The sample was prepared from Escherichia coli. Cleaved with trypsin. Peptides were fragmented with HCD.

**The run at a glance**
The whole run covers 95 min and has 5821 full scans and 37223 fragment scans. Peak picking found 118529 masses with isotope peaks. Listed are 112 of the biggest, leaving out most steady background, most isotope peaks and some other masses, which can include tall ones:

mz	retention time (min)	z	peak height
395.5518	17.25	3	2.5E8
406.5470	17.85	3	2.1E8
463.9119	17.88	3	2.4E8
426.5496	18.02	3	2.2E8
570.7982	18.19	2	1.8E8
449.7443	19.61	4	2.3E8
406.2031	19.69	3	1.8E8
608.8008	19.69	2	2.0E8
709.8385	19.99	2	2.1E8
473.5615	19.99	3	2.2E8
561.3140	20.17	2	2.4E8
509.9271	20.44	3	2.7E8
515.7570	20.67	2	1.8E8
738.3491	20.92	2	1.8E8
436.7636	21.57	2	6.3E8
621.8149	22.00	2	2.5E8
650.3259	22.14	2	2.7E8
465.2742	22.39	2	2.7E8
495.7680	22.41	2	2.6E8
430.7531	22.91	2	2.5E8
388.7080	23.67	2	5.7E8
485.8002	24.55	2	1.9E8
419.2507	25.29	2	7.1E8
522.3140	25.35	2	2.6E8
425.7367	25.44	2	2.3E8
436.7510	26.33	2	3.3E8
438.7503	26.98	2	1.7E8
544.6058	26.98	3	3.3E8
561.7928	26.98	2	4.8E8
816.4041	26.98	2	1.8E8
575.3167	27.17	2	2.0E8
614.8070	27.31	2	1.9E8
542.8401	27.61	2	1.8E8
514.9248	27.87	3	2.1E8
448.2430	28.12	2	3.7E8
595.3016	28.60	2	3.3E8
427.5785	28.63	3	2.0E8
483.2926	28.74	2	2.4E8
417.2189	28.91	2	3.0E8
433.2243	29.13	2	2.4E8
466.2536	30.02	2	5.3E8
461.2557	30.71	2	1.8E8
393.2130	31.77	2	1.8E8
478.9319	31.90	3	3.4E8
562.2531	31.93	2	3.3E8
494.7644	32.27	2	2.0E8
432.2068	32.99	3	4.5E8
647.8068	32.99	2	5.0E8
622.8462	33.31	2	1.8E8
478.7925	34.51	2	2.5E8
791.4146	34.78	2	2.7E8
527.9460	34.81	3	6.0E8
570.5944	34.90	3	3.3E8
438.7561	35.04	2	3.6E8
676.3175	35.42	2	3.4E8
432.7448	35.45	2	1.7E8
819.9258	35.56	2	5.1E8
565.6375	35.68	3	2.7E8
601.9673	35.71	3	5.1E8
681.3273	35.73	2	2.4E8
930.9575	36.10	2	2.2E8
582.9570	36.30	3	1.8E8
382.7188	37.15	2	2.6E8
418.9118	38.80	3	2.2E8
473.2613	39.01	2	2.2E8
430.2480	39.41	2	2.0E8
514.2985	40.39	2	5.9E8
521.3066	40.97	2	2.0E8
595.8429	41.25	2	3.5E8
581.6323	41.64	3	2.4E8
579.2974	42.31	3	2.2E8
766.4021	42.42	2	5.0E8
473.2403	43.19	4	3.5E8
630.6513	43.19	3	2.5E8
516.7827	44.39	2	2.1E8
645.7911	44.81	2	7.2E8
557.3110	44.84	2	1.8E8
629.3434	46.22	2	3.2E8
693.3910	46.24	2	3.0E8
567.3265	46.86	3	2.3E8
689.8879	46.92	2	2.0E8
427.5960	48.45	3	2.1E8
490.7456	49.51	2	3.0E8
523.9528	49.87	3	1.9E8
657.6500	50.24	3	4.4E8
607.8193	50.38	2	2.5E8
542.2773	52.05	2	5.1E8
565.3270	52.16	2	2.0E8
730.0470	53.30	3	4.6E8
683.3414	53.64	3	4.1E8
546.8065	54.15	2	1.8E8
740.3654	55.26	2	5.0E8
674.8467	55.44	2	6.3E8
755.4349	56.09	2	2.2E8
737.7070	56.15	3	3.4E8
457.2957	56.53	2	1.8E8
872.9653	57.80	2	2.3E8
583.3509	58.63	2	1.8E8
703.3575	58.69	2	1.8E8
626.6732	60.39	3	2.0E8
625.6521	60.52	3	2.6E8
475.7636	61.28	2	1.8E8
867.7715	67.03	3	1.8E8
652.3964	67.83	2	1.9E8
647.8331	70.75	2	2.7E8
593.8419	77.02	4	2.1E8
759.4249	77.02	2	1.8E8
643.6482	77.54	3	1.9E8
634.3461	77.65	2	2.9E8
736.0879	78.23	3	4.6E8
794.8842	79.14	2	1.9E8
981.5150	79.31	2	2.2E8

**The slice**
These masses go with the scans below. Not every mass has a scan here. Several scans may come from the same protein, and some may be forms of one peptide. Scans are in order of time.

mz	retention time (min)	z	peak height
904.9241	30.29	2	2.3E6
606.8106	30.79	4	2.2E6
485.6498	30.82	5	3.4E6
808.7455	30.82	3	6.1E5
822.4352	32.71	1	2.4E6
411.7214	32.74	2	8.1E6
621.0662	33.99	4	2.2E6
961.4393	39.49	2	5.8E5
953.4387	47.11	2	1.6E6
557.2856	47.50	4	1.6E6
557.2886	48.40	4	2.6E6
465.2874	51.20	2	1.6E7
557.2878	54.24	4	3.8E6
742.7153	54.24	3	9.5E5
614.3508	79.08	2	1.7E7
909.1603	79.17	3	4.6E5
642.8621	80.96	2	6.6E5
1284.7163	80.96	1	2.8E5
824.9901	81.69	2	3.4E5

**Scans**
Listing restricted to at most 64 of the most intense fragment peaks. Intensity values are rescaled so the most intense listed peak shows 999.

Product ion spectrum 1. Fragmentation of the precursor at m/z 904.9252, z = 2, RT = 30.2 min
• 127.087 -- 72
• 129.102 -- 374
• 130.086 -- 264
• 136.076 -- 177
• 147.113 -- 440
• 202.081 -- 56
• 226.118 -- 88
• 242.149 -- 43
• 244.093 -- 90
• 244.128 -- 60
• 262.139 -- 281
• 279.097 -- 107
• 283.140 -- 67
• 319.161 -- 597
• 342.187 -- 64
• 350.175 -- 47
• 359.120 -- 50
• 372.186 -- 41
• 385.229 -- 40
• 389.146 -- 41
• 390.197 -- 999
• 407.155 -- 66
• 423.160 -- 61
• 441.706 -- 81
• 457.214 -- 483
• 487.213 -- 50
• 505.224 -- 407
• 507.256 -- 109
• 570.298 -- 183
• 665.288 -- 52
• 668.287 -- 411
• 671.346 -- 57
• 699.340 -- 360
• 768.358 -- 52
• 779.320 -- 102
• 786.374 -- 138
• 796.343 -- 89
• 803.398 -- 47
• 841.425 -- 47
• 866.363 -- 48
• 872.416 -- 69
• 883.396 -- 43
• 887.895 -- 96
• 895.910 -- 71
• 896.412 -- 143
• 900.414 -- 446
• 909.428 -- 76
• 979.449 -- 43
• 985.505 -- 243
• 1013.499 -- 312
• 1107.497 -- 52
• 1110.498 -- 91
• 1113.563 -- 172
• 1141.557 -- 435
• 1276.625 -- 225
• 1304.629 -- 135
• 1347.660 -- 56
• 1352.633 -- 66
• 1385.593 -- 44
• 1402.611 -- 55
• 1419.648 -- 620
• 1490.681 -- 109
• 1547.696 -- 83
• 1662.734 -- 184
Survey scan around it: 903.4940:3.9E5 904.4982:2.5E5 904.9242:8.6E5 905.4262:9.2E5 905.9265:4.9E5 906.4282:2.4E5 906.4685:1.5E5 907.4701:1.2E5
ID: (cam)-RQDIESNLQYDAGDK (prob. 0.65)
Marked peaks:
y1-H2O 129.10
y1-NH3 130.09
imm(Y) 136.08
y1 147.11
int. SN 202.08
int. LQ 242.15
int. QD 244.09
y2-H2O 244.13
y2 262.14
int. YD 279.10
y3 319.16
b2 342.19
int. DAGD 359.12
y4-H2O 372.19
y4 390.20
int. QYD 407.16
b7-H2O 2+ 441.71
b3 457.21
y5-H2O 487.21
y5 505.22
b8 2+ 507.26
b4 570.30
y6 668.29
a5 671.35
b5 699.34
b6-H2O 768.36
y7-NH3 779.32
b6 786.37
y7 796.34
a7 872.42
b7-NH3 883.40
parent-H2O 2+ 895.91
parent-NH3 2+ 896.41
b7 900.41
y8 909.43
a8 985.51
b8 1013.50
y10 1110.50
a9 1113.56
b9 1141.56
a10 1276.63
b10 1304.63
y12 1352.63
b11-NH3 1402.61
b11 1419.65
b12 1490.68
b13 1547.70
b14 1662.73

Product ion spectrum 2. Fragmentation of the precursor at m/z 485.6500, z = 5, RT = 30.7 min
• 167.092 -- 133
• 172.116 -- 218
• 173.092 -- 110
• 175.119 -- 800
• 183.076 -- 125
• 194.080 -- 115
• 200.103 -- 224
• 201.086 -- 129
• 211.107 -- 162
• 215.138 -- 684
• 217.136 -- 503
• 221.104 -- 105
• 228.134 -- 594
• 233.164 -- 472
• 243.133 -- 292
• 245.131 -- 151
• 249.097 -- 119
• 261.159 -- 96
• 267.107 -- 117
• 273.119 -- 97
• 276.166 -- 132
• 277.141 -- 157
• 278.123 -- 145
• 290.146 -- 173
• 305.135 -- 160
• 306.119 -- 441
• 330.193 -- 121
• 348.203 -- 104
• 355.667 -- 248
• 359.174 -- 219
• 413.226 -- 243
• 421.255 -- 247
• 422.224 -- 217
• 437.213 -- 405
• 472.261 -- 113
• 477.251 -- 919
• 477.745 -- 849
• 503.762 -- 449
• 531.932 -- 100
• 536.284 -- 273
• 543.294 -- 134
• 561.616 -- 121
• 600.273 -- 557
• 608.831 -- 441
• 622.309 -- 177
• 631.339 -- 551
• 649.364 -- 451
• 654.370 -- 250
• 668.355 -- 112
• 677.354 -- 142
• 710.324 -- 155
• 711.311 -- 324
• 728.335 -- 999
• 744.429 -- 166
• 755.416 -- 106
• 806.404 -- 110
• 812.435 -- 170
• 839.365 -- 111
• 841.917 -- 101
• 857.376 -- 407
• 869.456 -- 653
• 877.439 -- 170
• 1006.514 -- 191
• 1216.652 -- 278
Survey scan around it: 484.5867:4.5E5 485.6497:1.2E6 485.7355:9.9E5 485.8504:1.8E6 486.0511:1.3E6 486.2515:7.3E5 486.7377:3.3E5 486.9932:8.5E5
ID: VQMLAQAAEEHPLHGGTGIAHTR (prob. 0.99)
Marked peaks:
y1 175.12
b2-NH3 211.11
b2 228.13
int. GGTG 273.12
y2 276.17
int. HPL 348.20
b3 359.17
y3 413.23
b4 472.26
y10 2+ 503.76
b5 543.29
y16 3+ 561.62
y12 2+ 608.83
y6 654.37
y13-H2O 2+ 668.36
y13 2+ 677.35
y7 755.42
y15 2+ 806.40
y8 812.44
y16 2+ 841.92
y9 869.46
y17 2+ 877.44
y10 1006.51
y12 1216.65

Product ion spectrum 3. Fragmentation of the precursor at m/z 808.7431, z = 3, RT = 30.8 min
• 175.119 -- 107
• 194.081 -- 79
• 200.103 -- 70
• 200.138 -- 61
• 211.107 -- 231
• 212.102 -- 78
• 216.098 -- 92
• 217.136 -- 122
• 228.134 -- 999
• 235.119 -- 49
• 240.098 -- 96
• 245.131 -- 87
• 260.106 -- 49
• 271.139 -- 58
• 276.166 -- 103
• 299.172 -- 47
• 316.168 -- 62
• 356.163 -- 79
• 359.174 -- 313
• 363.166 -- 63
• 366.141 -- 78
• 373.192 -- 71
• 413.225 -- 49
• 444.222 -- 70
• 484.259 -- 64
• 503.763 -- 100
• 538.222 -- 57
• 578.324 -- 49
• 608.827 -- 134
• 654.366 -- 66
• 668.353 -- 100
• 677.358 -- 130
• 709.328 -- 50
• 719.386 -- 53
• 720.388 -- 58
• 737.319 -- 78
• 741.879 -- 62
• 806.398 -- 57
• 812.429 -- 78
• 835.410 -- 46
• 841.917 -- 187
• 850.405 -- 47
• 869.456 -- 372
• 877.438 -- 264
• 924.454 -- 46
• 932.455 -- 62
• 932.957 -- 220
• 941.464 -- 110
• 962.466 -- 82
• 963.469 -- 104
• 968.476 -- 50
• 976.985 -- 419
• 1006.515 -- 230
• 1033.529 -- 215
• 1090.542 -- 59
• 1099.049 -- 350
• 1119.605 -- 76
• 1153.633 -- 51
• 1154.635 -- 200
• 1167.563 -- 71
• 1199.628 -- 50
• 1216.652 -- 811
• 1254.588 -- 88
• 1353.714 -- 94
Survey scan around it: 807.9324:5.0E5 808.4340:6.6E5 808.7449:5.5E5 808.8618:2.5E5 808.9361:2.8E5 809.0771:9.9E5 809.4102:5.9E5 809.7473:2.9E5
Same neutral mass as scan 2, in a different charge state and at about the same time. Recurring here: that scan's y10, y10 2+, y12, y12 2+, y13 2+, y15 2+, y16 2+ and y17 2+.
ID: VQMLAQAAEEHPLHGGTGIAHTR (prob. 0.99)
Marked peaks:
y1 175.12
int. AQ 200.10
a2 200.14
b2-NH3 211.11
int. GGT 216.10
int. ML-CO 217.14
b2 228.13
int. HP 235.12
int. ML 245.13
int. QM 260.11
int. AQA 271.14
y2 276.17
int. MLA 316.17
b3 359.17
int. QML 373.19
y3 413.23
y4 484.26
y10 2+ 503.76
y12 2+ 608.83
y6 654.37
y13-H2O 2+ 668.35
y13 2+ 677.36
y14 2+ 741.88
y15 2+ 806.40
y8 812.43
b16 2+ 835.41
y16 2+ 841.92
y9 869.46
y17 2+ 877.44
b9-H2O 924.45
y18-H2O 2+ 932.46
y18-NH3 2+ 932.96
y18 2+ 941.46
b19-NH3 2+ 962.47
y19-NH3 2+ 968.48
y19 2+ 976.99
y10 1006.52
y20 2+ 1033.53
y21-NH3 2+ 1090.54
y21 2+ 1099.05
y11 1119.61
y12-NH3 1199.63
y12 1216.65
y13 1353.71

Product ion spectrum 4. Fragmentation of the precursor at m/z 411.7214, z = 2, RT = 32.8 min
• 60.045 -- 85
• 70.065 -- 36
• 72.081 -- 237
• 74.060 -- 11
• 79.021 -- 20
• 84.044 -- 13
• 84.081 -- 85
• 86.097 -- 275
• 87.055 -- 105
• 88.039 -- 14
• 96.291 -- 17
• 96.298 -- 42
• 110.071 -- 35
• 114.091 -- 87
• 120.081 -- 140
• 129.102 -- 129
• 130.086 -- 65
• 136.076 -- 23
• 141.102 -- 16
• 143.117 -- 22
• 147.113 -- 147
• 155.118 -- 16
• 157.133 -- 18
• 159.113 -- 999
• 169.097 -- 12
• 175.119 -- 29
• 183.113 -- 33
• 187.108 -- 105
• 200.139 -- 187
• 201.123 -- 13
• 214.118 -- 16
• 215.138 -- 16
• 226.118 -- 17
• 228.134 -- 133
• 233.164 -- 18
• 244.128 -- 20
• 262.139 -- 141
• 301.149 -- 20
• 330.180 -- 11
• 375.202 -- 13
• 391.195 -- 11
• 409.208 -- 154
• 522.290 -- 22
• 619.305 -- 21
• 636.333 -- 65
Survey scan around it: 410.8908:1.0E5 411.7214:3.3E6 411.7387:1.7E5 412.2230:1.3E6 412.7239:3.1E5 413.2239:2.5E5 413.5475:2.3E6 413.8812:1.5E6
ID: SVNIFDK (prob. 0.99)
Marked peaks:
a1 60.05
imm(V) 72.08
imm(K-NH3) 84.08
imm(L/I) 86.10
imm(N) 87.06
imm(D) 88.04
imm(F) 120.08
y1-H2O 129.10
y1-NH3 130.09
y1 147.11
a2 159.11
b2-H2O 169.10
b2 187.11
int. NI-CO 200.14
int. VN 214.12
int. NI 228.13
y2-H2O 244.13
y2 262.14
b3 301.15
int. NIF 375.20
y3-H2O 391.20
y3 409.21
y4 522.29
y5-NH3 619.31
y5 636.33

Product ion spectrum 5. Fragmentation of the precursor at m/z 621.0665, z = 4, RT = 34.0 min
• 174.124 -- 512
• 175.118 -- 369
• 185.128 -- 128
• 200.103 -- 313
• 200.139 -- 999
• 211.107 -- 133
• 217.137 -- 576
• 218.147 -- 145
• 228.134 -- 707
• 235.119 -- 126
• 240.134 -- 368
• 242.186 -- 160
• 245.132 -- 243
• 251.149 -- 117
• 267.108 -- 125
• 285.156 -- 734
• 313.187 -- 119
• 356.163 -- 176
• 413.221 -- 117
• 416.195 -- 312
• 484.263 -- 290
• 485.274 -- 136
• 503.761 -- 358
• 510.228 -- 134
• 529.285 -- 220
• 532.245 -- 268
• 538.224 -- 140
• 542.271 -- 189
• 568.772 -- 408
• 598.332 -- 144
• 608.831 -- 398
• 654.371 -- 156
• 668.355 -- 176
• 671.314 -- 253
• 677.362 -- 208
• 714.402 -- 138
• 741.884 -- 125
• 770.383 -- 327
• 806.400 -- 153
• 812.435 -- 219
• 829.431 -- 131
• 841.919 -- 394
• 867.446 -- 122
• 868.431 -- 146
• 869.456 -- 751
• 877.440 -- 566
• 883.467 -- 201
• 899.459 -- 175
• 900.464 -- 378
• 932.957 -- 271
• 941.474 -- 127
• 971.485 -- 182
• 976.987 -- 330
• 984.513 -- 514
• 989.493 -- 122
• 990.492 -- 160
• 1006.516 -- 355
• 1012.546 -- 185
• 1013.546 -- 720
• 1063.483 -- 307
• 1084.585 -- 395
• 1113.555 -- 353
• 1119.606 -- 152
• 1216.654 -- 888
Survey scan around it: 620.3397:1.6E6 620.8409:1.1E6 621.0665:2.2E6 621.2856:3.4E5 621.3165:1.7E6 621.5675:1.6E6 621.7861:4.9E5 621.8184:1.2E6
ID: VQM(cam)LAQAAEEHPLHGGTGIAHTR (prob. 0.50) or (cam)-VQMLAQAAEEHPLHGGTGIAHTR (prob. 0.15)
The site of the modification is ambiguous.
Marked peaks for the first candidate:
y1 175.12
int. LA 185.13
int. AQ 200.10
a2 200.14
b2-NH3 211.11
b2 228.13
int. HP 235.12
int. LH 251.15
int. EH 267.11
int. LAQ 313.19
y3 413.22
b3 416.20
y4 484.26
y10 2+ 503.76
b4 529.29
y12 2+ 608.83
y6 654.37
y13-H2O 2+ 668.36
y13 2+ 677.36
y14 2+ 741.88
y15 2+ 806.40
y8 812.44
y16 2+ 841.92
y17-H2O 2+ 868.43
y9 869.46
y17 2+ 877.44
y18-NH3 2+ 932.96
y18 2+ 941.47
y19 2+ 976.99
y10-NH3 989.49
b19-H2O 2+ 990.49
y10 1006.52
y11 1119.61
y12 1216.65

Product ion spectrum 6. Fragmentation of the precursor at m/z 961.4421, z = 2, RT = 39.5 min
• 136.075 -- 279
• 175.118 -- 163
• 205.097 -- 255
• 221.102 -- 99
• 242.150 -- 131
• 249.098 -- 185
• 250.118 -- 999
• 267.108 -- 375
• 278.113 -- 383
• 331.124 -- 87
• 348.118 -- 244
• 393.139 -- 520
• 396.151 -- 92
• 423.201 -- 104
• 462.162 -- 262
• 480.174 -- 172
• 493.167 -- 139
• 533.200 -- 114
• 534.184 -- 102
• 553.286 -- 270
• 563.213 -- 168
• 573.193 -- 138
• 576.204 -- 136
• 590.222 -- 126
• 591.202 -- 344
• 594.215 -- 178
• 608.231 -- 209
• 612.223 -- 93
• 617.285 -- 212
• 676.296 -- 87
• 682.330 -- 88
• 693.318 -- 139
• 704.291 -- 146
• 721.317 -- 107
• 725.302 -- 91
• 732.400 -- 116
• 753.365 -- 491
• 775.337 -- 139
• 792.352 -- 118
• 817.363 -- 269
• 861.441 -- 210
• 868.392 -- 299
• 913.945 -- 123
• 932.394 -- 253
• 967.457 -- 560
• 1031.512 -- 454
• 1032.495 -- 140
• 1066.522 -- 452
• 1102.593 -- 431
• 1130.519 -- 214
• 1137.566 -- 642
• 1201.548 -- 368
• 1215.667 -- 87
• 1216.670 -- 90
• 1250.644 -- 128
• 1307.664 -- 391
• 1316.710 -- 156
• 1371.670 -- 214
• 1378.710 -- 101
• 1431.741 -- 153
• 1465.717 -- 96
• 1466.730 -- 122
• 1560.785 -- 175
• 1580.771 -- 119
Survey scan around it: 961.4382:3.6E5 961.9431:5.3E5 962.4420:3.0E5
ID: (cam)-GYDSAGLAVVDAEGHM(ox)TR (prob. 0.60)
Marked peaks:
imm(Y) 136.08
y1 175.12
int. AGL 242.15
a2 250.12
b2 278.11
int. DSAG 331.12
b3 393.14
y3 423.20
b4-H2O 462.16
b4 480.17
b5-H2O 533.20
y5-CH4SO 553.29
b6-H2O 590.22
b6 608.23
y5 617.29
y6-CH4SO 682.33
a7 693.32
b7 721.32
y7-CH4SO 753.37
b8 792.35
y7 817.36
y8-CH4SO 868.39
y8 932.39
y9-CH4SO 967.46
y10-CH4SO 1066.52
y10 1130.52
y11-CH4SO 1137.57
y11 1201.55
y12-CH4SO 1250.64
y13-CH4SO 1307.66
y13 1371.67
y14-CH4SO 1378.71
y16-CH4SO 1580.77

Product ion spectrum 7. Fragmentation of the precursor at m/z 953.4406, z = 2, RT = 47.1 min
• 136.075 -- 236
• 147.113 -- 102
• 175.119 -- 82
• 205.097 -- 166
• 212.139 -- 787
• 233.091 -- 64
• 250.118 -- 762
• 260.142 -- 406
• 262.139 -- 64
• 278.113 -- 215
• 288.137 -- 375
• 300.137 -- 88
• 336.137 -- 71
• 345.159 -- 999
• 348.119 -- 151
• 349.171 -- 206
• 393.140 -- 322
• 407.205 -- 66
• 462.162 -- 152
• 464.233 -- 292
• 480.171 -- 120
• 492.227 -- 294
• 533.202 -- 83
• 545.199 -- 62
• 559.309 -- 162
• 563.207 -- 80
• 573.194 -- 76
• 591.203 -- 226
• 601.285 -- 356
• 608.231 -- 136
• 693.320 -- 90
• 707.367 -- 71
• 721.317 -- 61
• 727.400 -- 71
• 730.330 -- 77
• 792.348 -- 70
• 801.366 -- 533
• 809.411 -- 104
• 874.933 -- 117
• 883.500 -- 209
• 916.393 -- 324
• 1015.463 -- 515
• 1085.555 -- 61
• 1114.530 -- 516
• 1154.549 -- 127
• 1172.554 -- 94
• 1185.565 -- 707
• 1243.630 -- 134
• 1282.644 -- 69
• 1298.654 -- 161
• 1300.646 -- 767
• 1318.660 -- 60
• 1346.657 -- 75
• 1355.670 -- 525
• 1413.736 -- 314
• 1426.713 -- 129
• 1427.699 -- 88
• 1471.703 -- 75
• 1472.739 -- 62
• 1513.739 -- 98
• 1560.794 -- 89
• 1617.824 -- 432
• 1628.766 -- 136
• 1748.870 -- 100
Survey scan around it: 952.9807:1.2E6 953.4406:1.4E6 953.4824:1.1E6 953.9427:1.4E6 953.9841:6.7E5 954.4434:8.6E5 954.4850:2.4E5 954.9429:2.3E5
ID: (cam)-GYDSAGLAVVDAEGHMTR (prob. 0.60)
Marked peaks:
imm(Y) 136.08
y1 175.12
a2 250.12
b2 278.11
b3 393.14
y3 407.21
b4-H2O 462.16
b4 480.17
b5-H2O 533.20
y5 601.29
b6 608.23
a7 693.32
b7 721.32
y6 730.33
b8 792.35
y7 801.37
y8 916.39
y9 1015.46
y10 1114.53
y11 1185.57
y12 1298.65
y13 1355.67
y14 1426.71
y15 1513.74
y16 1628.77

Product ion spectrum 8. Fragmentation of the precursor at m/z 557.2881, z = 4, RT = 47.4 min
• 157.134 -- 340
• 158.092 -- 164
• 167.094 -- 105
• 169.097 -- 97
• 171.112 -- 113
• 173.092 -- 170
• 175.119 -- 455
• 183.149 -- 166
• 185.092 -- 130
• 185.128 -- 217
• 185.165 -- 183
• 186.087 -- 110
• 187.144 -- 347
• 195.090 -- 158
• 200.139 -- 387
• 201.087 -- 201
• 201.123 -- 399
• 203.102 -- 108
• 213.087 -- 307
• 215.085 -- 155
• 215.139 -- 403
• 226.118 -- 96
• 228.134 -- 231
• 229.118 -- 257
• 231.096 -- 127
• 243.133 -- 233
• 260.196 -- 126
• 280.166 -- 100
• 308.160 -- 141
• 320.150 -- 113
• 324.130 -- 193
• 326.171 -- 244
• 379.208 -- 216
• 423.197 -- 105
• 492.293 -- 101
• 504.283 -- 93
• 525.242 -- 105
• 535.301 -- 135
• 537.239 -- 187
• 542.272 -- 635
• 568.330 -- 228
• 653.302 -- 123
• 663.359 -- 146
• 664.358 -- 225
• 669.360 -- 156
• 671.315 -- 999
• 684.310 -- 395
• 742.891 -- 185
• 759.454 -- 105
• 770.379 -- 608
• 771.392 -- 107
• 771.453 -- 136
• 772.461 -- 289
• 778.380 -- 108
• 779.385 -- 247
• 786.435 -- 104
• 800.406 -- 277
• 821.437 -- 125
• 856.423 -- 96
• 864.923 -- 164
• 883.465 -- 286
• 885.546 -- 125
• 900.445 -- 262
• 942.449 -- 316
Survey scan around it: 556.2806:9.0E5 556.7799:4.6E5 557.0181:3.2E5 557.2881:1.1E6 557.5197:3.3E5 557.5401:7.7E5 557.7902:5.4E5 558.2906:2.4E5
ID: IEALAEDFSDKH(cam)HALFLGR (prob. 0.35) or IEALAEDFSDKHH(cam)ALFLGR (prob. 0.35)
The site of the modification is ambiguous.
Marked peaks for the first candidate:
y1-NH3 158.09
y1 175.12
a2 215.14
b2 243.13
y4 492.29
y8 2+ 504.28
int. SDKH(cam) 525.24
y9 2+ 568.33
y11 2+ 669.36
y12 2+ 742.89
y13 2+ 800.41
y14-NH3 2+ 856.42
y14 2+ 864.92
y15 2+ 900.45

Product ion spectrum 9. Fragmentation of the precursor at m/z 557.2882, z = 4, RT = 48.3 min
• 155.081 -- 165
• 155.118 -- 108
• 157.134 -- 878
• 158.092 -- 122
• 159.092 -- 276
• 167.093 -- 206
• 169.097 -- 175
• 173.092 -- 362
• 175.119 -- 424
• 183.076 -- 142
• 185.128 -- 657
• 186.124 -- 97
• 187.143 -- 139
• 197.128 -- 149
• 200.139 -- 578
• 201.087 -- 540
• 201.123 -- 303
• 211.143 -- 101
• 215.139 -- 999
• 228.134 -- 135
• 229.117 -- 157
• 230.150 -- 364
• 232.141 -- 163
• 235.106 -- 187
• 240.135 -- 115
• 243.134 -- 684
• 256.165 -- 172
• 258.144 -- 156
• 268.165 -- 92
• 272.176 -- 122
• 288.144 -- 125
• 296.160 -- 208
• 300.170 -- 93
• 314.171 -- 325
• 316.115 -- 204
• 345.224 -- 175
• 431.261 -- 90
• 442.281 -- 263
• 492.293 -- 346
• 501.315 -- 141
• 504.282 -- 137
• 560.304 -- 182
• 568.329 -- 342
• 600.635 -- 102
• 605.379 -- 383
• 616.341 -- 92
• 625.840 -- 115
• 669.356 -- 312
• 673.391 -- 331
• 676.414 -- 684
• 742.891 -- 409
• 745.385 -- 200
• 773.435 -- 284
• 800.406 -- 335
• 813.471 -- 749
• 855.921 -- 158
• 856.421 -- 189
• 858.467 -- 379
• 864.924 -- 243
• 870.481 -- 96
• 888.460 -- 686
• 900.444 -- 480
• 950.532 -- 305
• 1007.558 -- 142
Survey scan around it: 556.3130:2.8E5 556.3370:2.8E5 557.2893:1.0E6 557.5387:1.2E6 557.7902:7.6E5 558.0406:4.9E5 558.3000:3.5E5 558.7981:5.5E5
ID: IEALAEDFSDKH(cam)HALFLGR (prob. 0.65) or IEALAEDFSDK(cam)HHALFLGR (prob. 0.05)
The site of the modification is ambiguous.
Marked peaks for the first candidate:
int. AL-CO 157.13
y1-NH3 158.09
int. EA-CO 173.09
y1 175.12
int. EA-H2O 183.08
int. AL 185.13
int. EA 201.09
a2 215.14
y2 232.14
int. FS 235.11
b2 243.13
int. ALA 256.17
b3-H2O 296.16
b3 314.17
int. AED 316.12
y3 345.22
y4 492.29
y8 2+ 504.28
y9 2+ 568.33
y15 3+ 600.64
y5 605.38
y10 2+ 625.84
y11 2+ 669.36
y6 676.41
y12 2+ 742.89
y13 2+ 800.41
y7 813.47
y14-H2O 2+ 855.92
y14-H2O 2+ iso1 856.42
y14 2+ 864.92
y15 2+ 900.44
y8 1007.56

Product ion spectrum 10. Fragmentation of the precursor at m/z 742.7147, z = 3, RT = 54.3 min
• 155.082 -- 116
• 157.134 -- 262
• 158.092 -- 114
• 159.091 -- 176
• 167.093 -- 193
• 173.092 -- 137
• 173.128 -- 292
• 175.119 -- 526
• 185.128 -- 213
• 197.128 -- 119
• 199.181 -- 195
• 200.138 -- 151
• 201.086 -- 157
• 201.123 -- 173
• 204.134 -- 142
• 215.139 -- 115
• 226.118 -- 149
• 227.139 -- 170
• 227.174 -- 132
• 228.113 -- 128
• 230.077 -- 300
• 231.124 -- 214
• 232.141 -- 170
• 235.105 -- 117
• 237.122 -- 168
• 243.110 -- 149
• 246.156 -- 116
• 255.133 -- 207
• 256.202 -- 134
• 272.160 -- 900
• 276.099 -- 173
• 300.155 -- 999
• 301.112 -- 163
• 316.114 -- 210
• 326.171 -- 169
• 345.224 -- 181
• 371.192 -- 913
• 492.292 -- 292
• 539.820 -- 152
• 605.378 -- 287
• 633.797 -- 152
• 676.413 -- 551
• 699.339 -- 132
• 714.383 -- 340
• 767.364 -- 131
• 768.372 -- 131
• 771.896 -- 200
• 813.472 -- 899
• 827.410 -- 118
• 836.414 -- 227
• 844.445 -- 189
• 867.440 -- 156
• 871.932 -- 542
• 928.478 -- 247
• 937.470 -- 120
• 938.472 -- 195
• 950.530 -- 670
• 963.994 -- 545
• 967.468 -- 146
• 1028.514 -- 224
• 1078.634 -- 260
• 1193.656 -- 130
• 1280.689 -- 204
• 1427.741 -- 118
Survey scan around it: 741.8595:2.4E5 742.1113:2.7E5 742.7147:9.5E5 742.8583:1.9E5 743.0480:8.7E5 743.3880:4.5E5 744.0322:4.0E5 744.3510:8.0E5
ID: (cam)-IEALAEDFSDKHHALFLGR (prob. 0.85)
Marked peaks:
int. AL-CO 157.13
y1-NH3 158.09
int. EA-CO 173.09
y1 175.12
int. AL 185.13
int. EA 201.09
y2 232.14
a2 272.16
b2 300.16
int. AED 316.11
y3 345.22
b3 371.19
y4 492.29
y9 2+ 539.82
y5 605.38
y6 676.41
y12 2+ 714.38
y13 2+ 771.90
y7 813.47
y14-H2O 2+ 827.41
y14 2+ 836.41
y15 2+ 871.93
y16 2+ 928.48
y8 950.53
y17 2+ 963.99
y18 2+ 1028.51
y9 1078.63
y10 1193.66
y11 1280.69
y12 1427.74

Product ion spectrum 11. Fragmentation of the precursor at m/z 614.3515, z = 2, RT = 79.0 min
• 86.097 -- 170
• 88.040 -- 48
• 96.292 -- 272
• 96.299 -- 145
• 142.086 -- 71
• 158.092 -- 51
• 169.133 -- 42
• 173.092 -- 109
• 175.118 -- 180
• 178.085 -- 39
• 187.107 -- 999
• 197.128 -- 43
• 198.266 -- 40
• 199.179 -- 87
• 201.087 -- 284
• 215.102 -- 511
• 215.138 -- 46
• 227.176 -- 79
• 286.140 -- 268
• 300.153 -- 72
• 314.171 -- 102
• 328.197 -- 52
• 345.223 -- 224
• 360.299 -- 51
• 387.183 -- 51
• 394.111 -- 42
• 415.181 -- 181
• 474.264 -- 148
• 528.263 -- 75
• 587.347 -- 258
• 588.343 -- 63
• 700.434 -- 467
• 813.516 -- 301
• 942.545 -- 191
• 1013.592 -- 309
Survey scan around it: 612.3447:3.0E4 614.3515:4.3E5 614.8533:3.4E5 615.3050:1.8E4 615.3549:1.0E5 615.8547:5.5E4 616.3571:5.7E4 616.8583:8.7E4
ID: DVAEILLEGLR (prob. 0.99)
Marked peaks:
imm(L/I) 86.10
a1 88.04
y1-NH3 158.09
int. AE-CO 173.09
y1 175.12
a2 187.11
int. IL-CO 199.18
int. AE 201.09
b2 215.10
int. IL 227.18
b3 286.14
int. VAE 300.15
int. AEI 314.17
y3-NH3 328.20
y3 345.22
a4 387.18
b4 415.18
y4 474.26
b5 528.26
y5 587.35
y6 700.43
y7 813.52
y9 1013.59

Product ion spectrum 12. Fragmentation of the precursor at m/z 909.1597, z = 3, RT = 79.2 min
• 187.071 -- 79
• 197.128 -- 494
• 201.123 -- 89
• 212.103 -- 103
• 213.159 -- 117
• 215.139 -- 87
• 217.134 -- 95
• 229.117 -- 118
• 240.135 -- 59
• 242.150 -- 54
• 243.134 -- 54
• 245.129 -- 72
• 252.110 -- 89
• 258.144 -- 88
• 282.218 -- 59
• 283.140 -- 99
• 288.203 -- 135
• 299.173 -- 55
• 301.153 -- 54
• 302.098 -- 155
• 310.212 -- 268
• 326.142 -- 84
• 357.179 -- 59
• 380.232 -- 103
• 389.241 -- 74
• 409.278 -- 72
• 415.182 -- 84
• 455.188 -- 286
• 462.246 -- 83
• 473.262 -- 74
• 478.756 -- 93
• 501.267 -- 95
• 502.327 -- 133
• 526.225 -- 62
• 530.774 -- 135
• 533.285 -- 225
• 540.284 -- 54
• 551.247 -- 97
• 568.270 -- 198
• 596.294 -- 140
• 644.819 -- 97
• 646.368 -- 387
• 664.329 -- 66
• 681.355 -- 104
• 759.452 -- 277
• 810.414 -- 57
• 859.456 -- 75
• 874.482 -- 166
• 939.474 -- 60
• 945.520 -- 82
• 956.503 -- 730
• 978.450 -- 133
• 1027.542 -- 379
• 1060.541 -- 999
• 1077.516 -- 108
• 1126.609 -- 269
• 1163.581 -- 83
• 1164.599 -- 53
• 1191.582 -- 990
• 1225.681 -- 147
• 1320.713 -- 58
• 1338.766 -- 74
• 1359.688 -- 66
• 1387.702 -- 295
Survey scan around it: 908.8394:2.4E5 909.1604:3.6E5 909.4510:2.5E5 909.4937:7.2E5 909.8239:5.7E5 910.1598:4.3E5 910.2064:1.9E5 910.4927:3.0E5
ID: H(cam)GPLALIDADMPVIVVAPNNELLEK (prob. 0.55) or (cam)-HGPLALIDADMPVIVVAPNNELLEK (prob. 0.10)
The site of the modification is ambiguous.
Marked peaks for the first candidate:
int. DA 187.07
int. PV 197.13
int. ID-CO 201.12
int. PN 212.10
int. VI 213.16
int. EL-CO 215.14
int. ID 229.12
int. EL 243.13
b2 252.11
y2-H2O 258.14
int. APN 283.14
int. DAD 302.10
int. PVI 310.21
int. NEL 357.18
b7 2+ 380.23
y3 389.24
int. IDAD 415.18
int. PNNE 455.19
b4 462.25
b9 2+ 473.26
y8 2+ 478.76
y4 502.33
b10 2+ 530.77
b5 533.29
int. PNNEL 568.27
b11 2+ 596.29
b12 2+ 644.82
b6 646.37
int. PNNELL 681.36
b7 759.45
y7 859.46
b8 874.48
y8-NH3 939.47
b9 945.52
y8 956.50
y9 1027.54
b10 1060.54
y10 1126.61
b11 1191.58
y11 1225.68
y12 1338.77
b13 1387.70

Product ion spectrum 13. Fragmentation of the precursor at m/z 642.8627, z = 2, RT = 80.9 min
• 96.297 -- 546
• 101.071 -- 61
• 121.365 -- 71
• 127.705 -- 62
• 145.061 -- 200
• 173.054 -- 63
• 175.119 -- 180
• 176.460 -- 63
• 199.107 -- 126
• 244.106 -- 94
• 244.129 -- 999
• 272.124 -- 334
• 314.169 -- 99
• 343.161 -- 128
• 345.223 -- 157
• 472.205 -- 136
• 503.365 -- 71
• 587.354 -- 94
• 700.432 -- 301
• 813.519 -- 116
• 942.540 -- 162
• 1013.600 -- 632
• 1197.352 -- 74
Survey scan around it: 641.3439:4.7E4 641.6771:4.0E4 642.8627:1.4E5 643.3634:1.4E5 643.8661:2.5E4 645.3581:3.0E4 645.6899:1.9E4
Against scan 11, this peptide measures about 57.02 Da heavier. The peaks in common include that scan's y1, y3, y5, y6, y7 and y9. Shifted by that mass: scan 11's b2 to 272.12, b3 to 343.16, b4 to 472.21.
ID: (cam)-DVAEILLEGLR (prob. 0.85)
Marked peaks:
a1 145.06
b1 173.05
y1 175.12
a2 244.13
b2 272.12
int. AEI 314.17
b3 343.16
y3 345.22
b4 472.21
y5 587.35
y6 700.43
y7 813.52
y9 1013.60

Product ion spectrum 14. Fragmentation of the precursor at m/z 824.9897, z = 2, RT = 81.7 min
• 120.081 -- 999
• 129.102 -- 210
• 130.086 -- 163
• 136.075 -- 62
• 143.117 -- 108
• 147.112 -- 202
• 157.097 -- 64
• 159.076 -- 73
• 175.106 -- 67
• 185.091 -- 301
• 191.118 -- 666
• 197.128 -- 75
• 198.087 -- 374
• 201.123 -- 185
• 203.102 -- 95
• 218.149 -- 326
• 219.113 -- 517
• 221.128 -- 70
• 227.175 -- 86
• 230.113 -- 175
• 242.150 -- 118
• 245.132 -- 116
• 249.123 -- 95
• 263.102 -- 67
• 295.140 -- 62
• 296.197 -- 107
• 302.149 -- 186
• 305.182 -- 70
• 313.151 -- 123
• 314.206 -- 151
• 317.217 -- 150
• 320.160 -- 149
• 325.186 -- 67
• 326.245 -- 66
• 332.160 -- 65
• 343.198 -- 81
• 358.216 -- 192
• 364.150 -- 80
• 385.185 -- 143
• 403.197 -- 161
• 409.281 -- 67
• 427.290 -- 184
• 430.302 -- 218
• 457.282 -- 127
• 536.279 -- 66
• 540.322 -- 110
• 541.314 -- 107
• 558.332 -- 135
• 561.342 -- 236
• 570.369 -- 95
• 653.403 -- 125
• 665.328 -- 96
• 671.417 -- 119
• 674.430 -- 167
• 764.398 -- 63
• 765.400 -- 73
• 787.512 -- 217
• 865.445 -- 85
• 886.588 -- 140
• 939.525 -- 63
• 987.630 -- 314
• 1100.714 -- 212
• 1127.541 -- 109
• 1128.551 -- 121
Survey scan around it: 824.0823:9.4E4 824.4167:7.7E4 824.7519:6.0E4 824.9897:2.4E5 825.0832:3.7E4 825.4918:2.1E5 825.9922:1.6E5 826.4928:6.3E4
ID: AFTTQLTVLLMLVAK (prob. 0.99)
Marked peaks:
imm(F) 120.08
y1-H2O 129.10
y1-NH3 130.09
y1 147.11
int. TT-CO 175.11
int. TT-H2O 185.09
a2 191.12
y2-NH3 201.12
int. TT 203.10
y2 218.15
b2 219.11
int. FT-CO 221.13
int. LL 227.18
int. TQ 230.11
int. QL 242.15
int. LM 245.13
int. FT 249.12
int. LTV-H2O 296.20
b3-H2O 302.15
int. LTV 314.21
y3 317.22
b3 320.16
int. TQL-H2O 325.19
int. VLL 326.25
int. TQL 343.20
int. LLM 358.22
b4-H2O 403.20
int. LTVL 427.29
y4 430.30
int. VLLM 457.28
y5 561.34
y6 674.43
y7 787.51
y8 886.59
y9 987.63
y10 1100.71

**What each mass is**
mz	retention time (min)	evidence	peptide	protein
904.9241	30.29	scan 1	(cam)-RQDIESNLQYDAGDK (uncertain)	glmS, if the peptide is right
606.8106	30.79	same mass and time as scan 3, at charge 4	VQMLAQAAEEHPLHGGTGIAHTR	glmS
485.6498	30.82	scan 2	VQMLAQAAEEHPLHGGTGIAHTR	glmS
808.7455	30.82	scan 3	VQMLAQAAEEHPLHGGTGIAHTR	glmS
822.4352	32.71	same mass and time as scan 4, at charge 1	SVNIFDK	glmS
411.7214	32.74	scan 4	SVNIFDK	glmS
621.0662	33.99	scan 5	VQM(cam)LAQAAEEHPLHGGTGIAHTR (only a guess)	glmS, if the peptide is right
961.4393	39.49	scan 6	(cam)-GYDSAGLAVVDAEGHM(ox)TR (uncertain)	glmS, if the peptide is right
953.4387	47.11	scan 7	(cam)-GYDSAGLAVVDAEGHMTR (uncertain)	glmS, if the peptide is right
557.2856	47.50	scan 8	IEALAEDFSDKH(cam)HALFLGR (only a guess)	glmS, if the peptide is right
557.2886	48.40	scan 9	IEALAEDFSDKH(cam)HALFLGR (uncertain)	glmS, if the peptide is right
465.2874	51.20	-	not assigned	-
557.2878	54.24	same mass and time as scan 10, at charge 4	(cam)-IEALAEDFSDKHHALFLGR	glmS
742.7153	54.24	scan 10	(cam)-IEALAEDFSDKHHALFLGR	glmS
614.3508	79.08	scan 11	DVAEILLEGLR	glmS
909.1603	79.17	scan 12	H(cam)GPLALIDADMPVIVVAPNNELLEK (uncertain)	glmS, if the peptide is right
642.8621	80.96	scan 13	(cam)-DVAEILLEGLR	glmS
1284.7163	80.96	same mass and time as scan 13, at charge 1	(cam)-DVAEILLEGLR	glmS
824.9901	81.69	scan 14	AFTTQLTVLLMLVAK	glmS

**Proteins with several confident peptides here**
- Scans 2, 3, 4, 10, 11, 13 and 14: 5 peptides of Glutamine--fructose-6-phosphate aminotransferase [isomerizing] (glmS, Q8XEG2). These scans cover residues 12-22, 52-74, 219-225, 405-419 and 455-473 of its 609 residues. Scans 1, 5, 6, 7, 8, 9 and 12 may belong here too.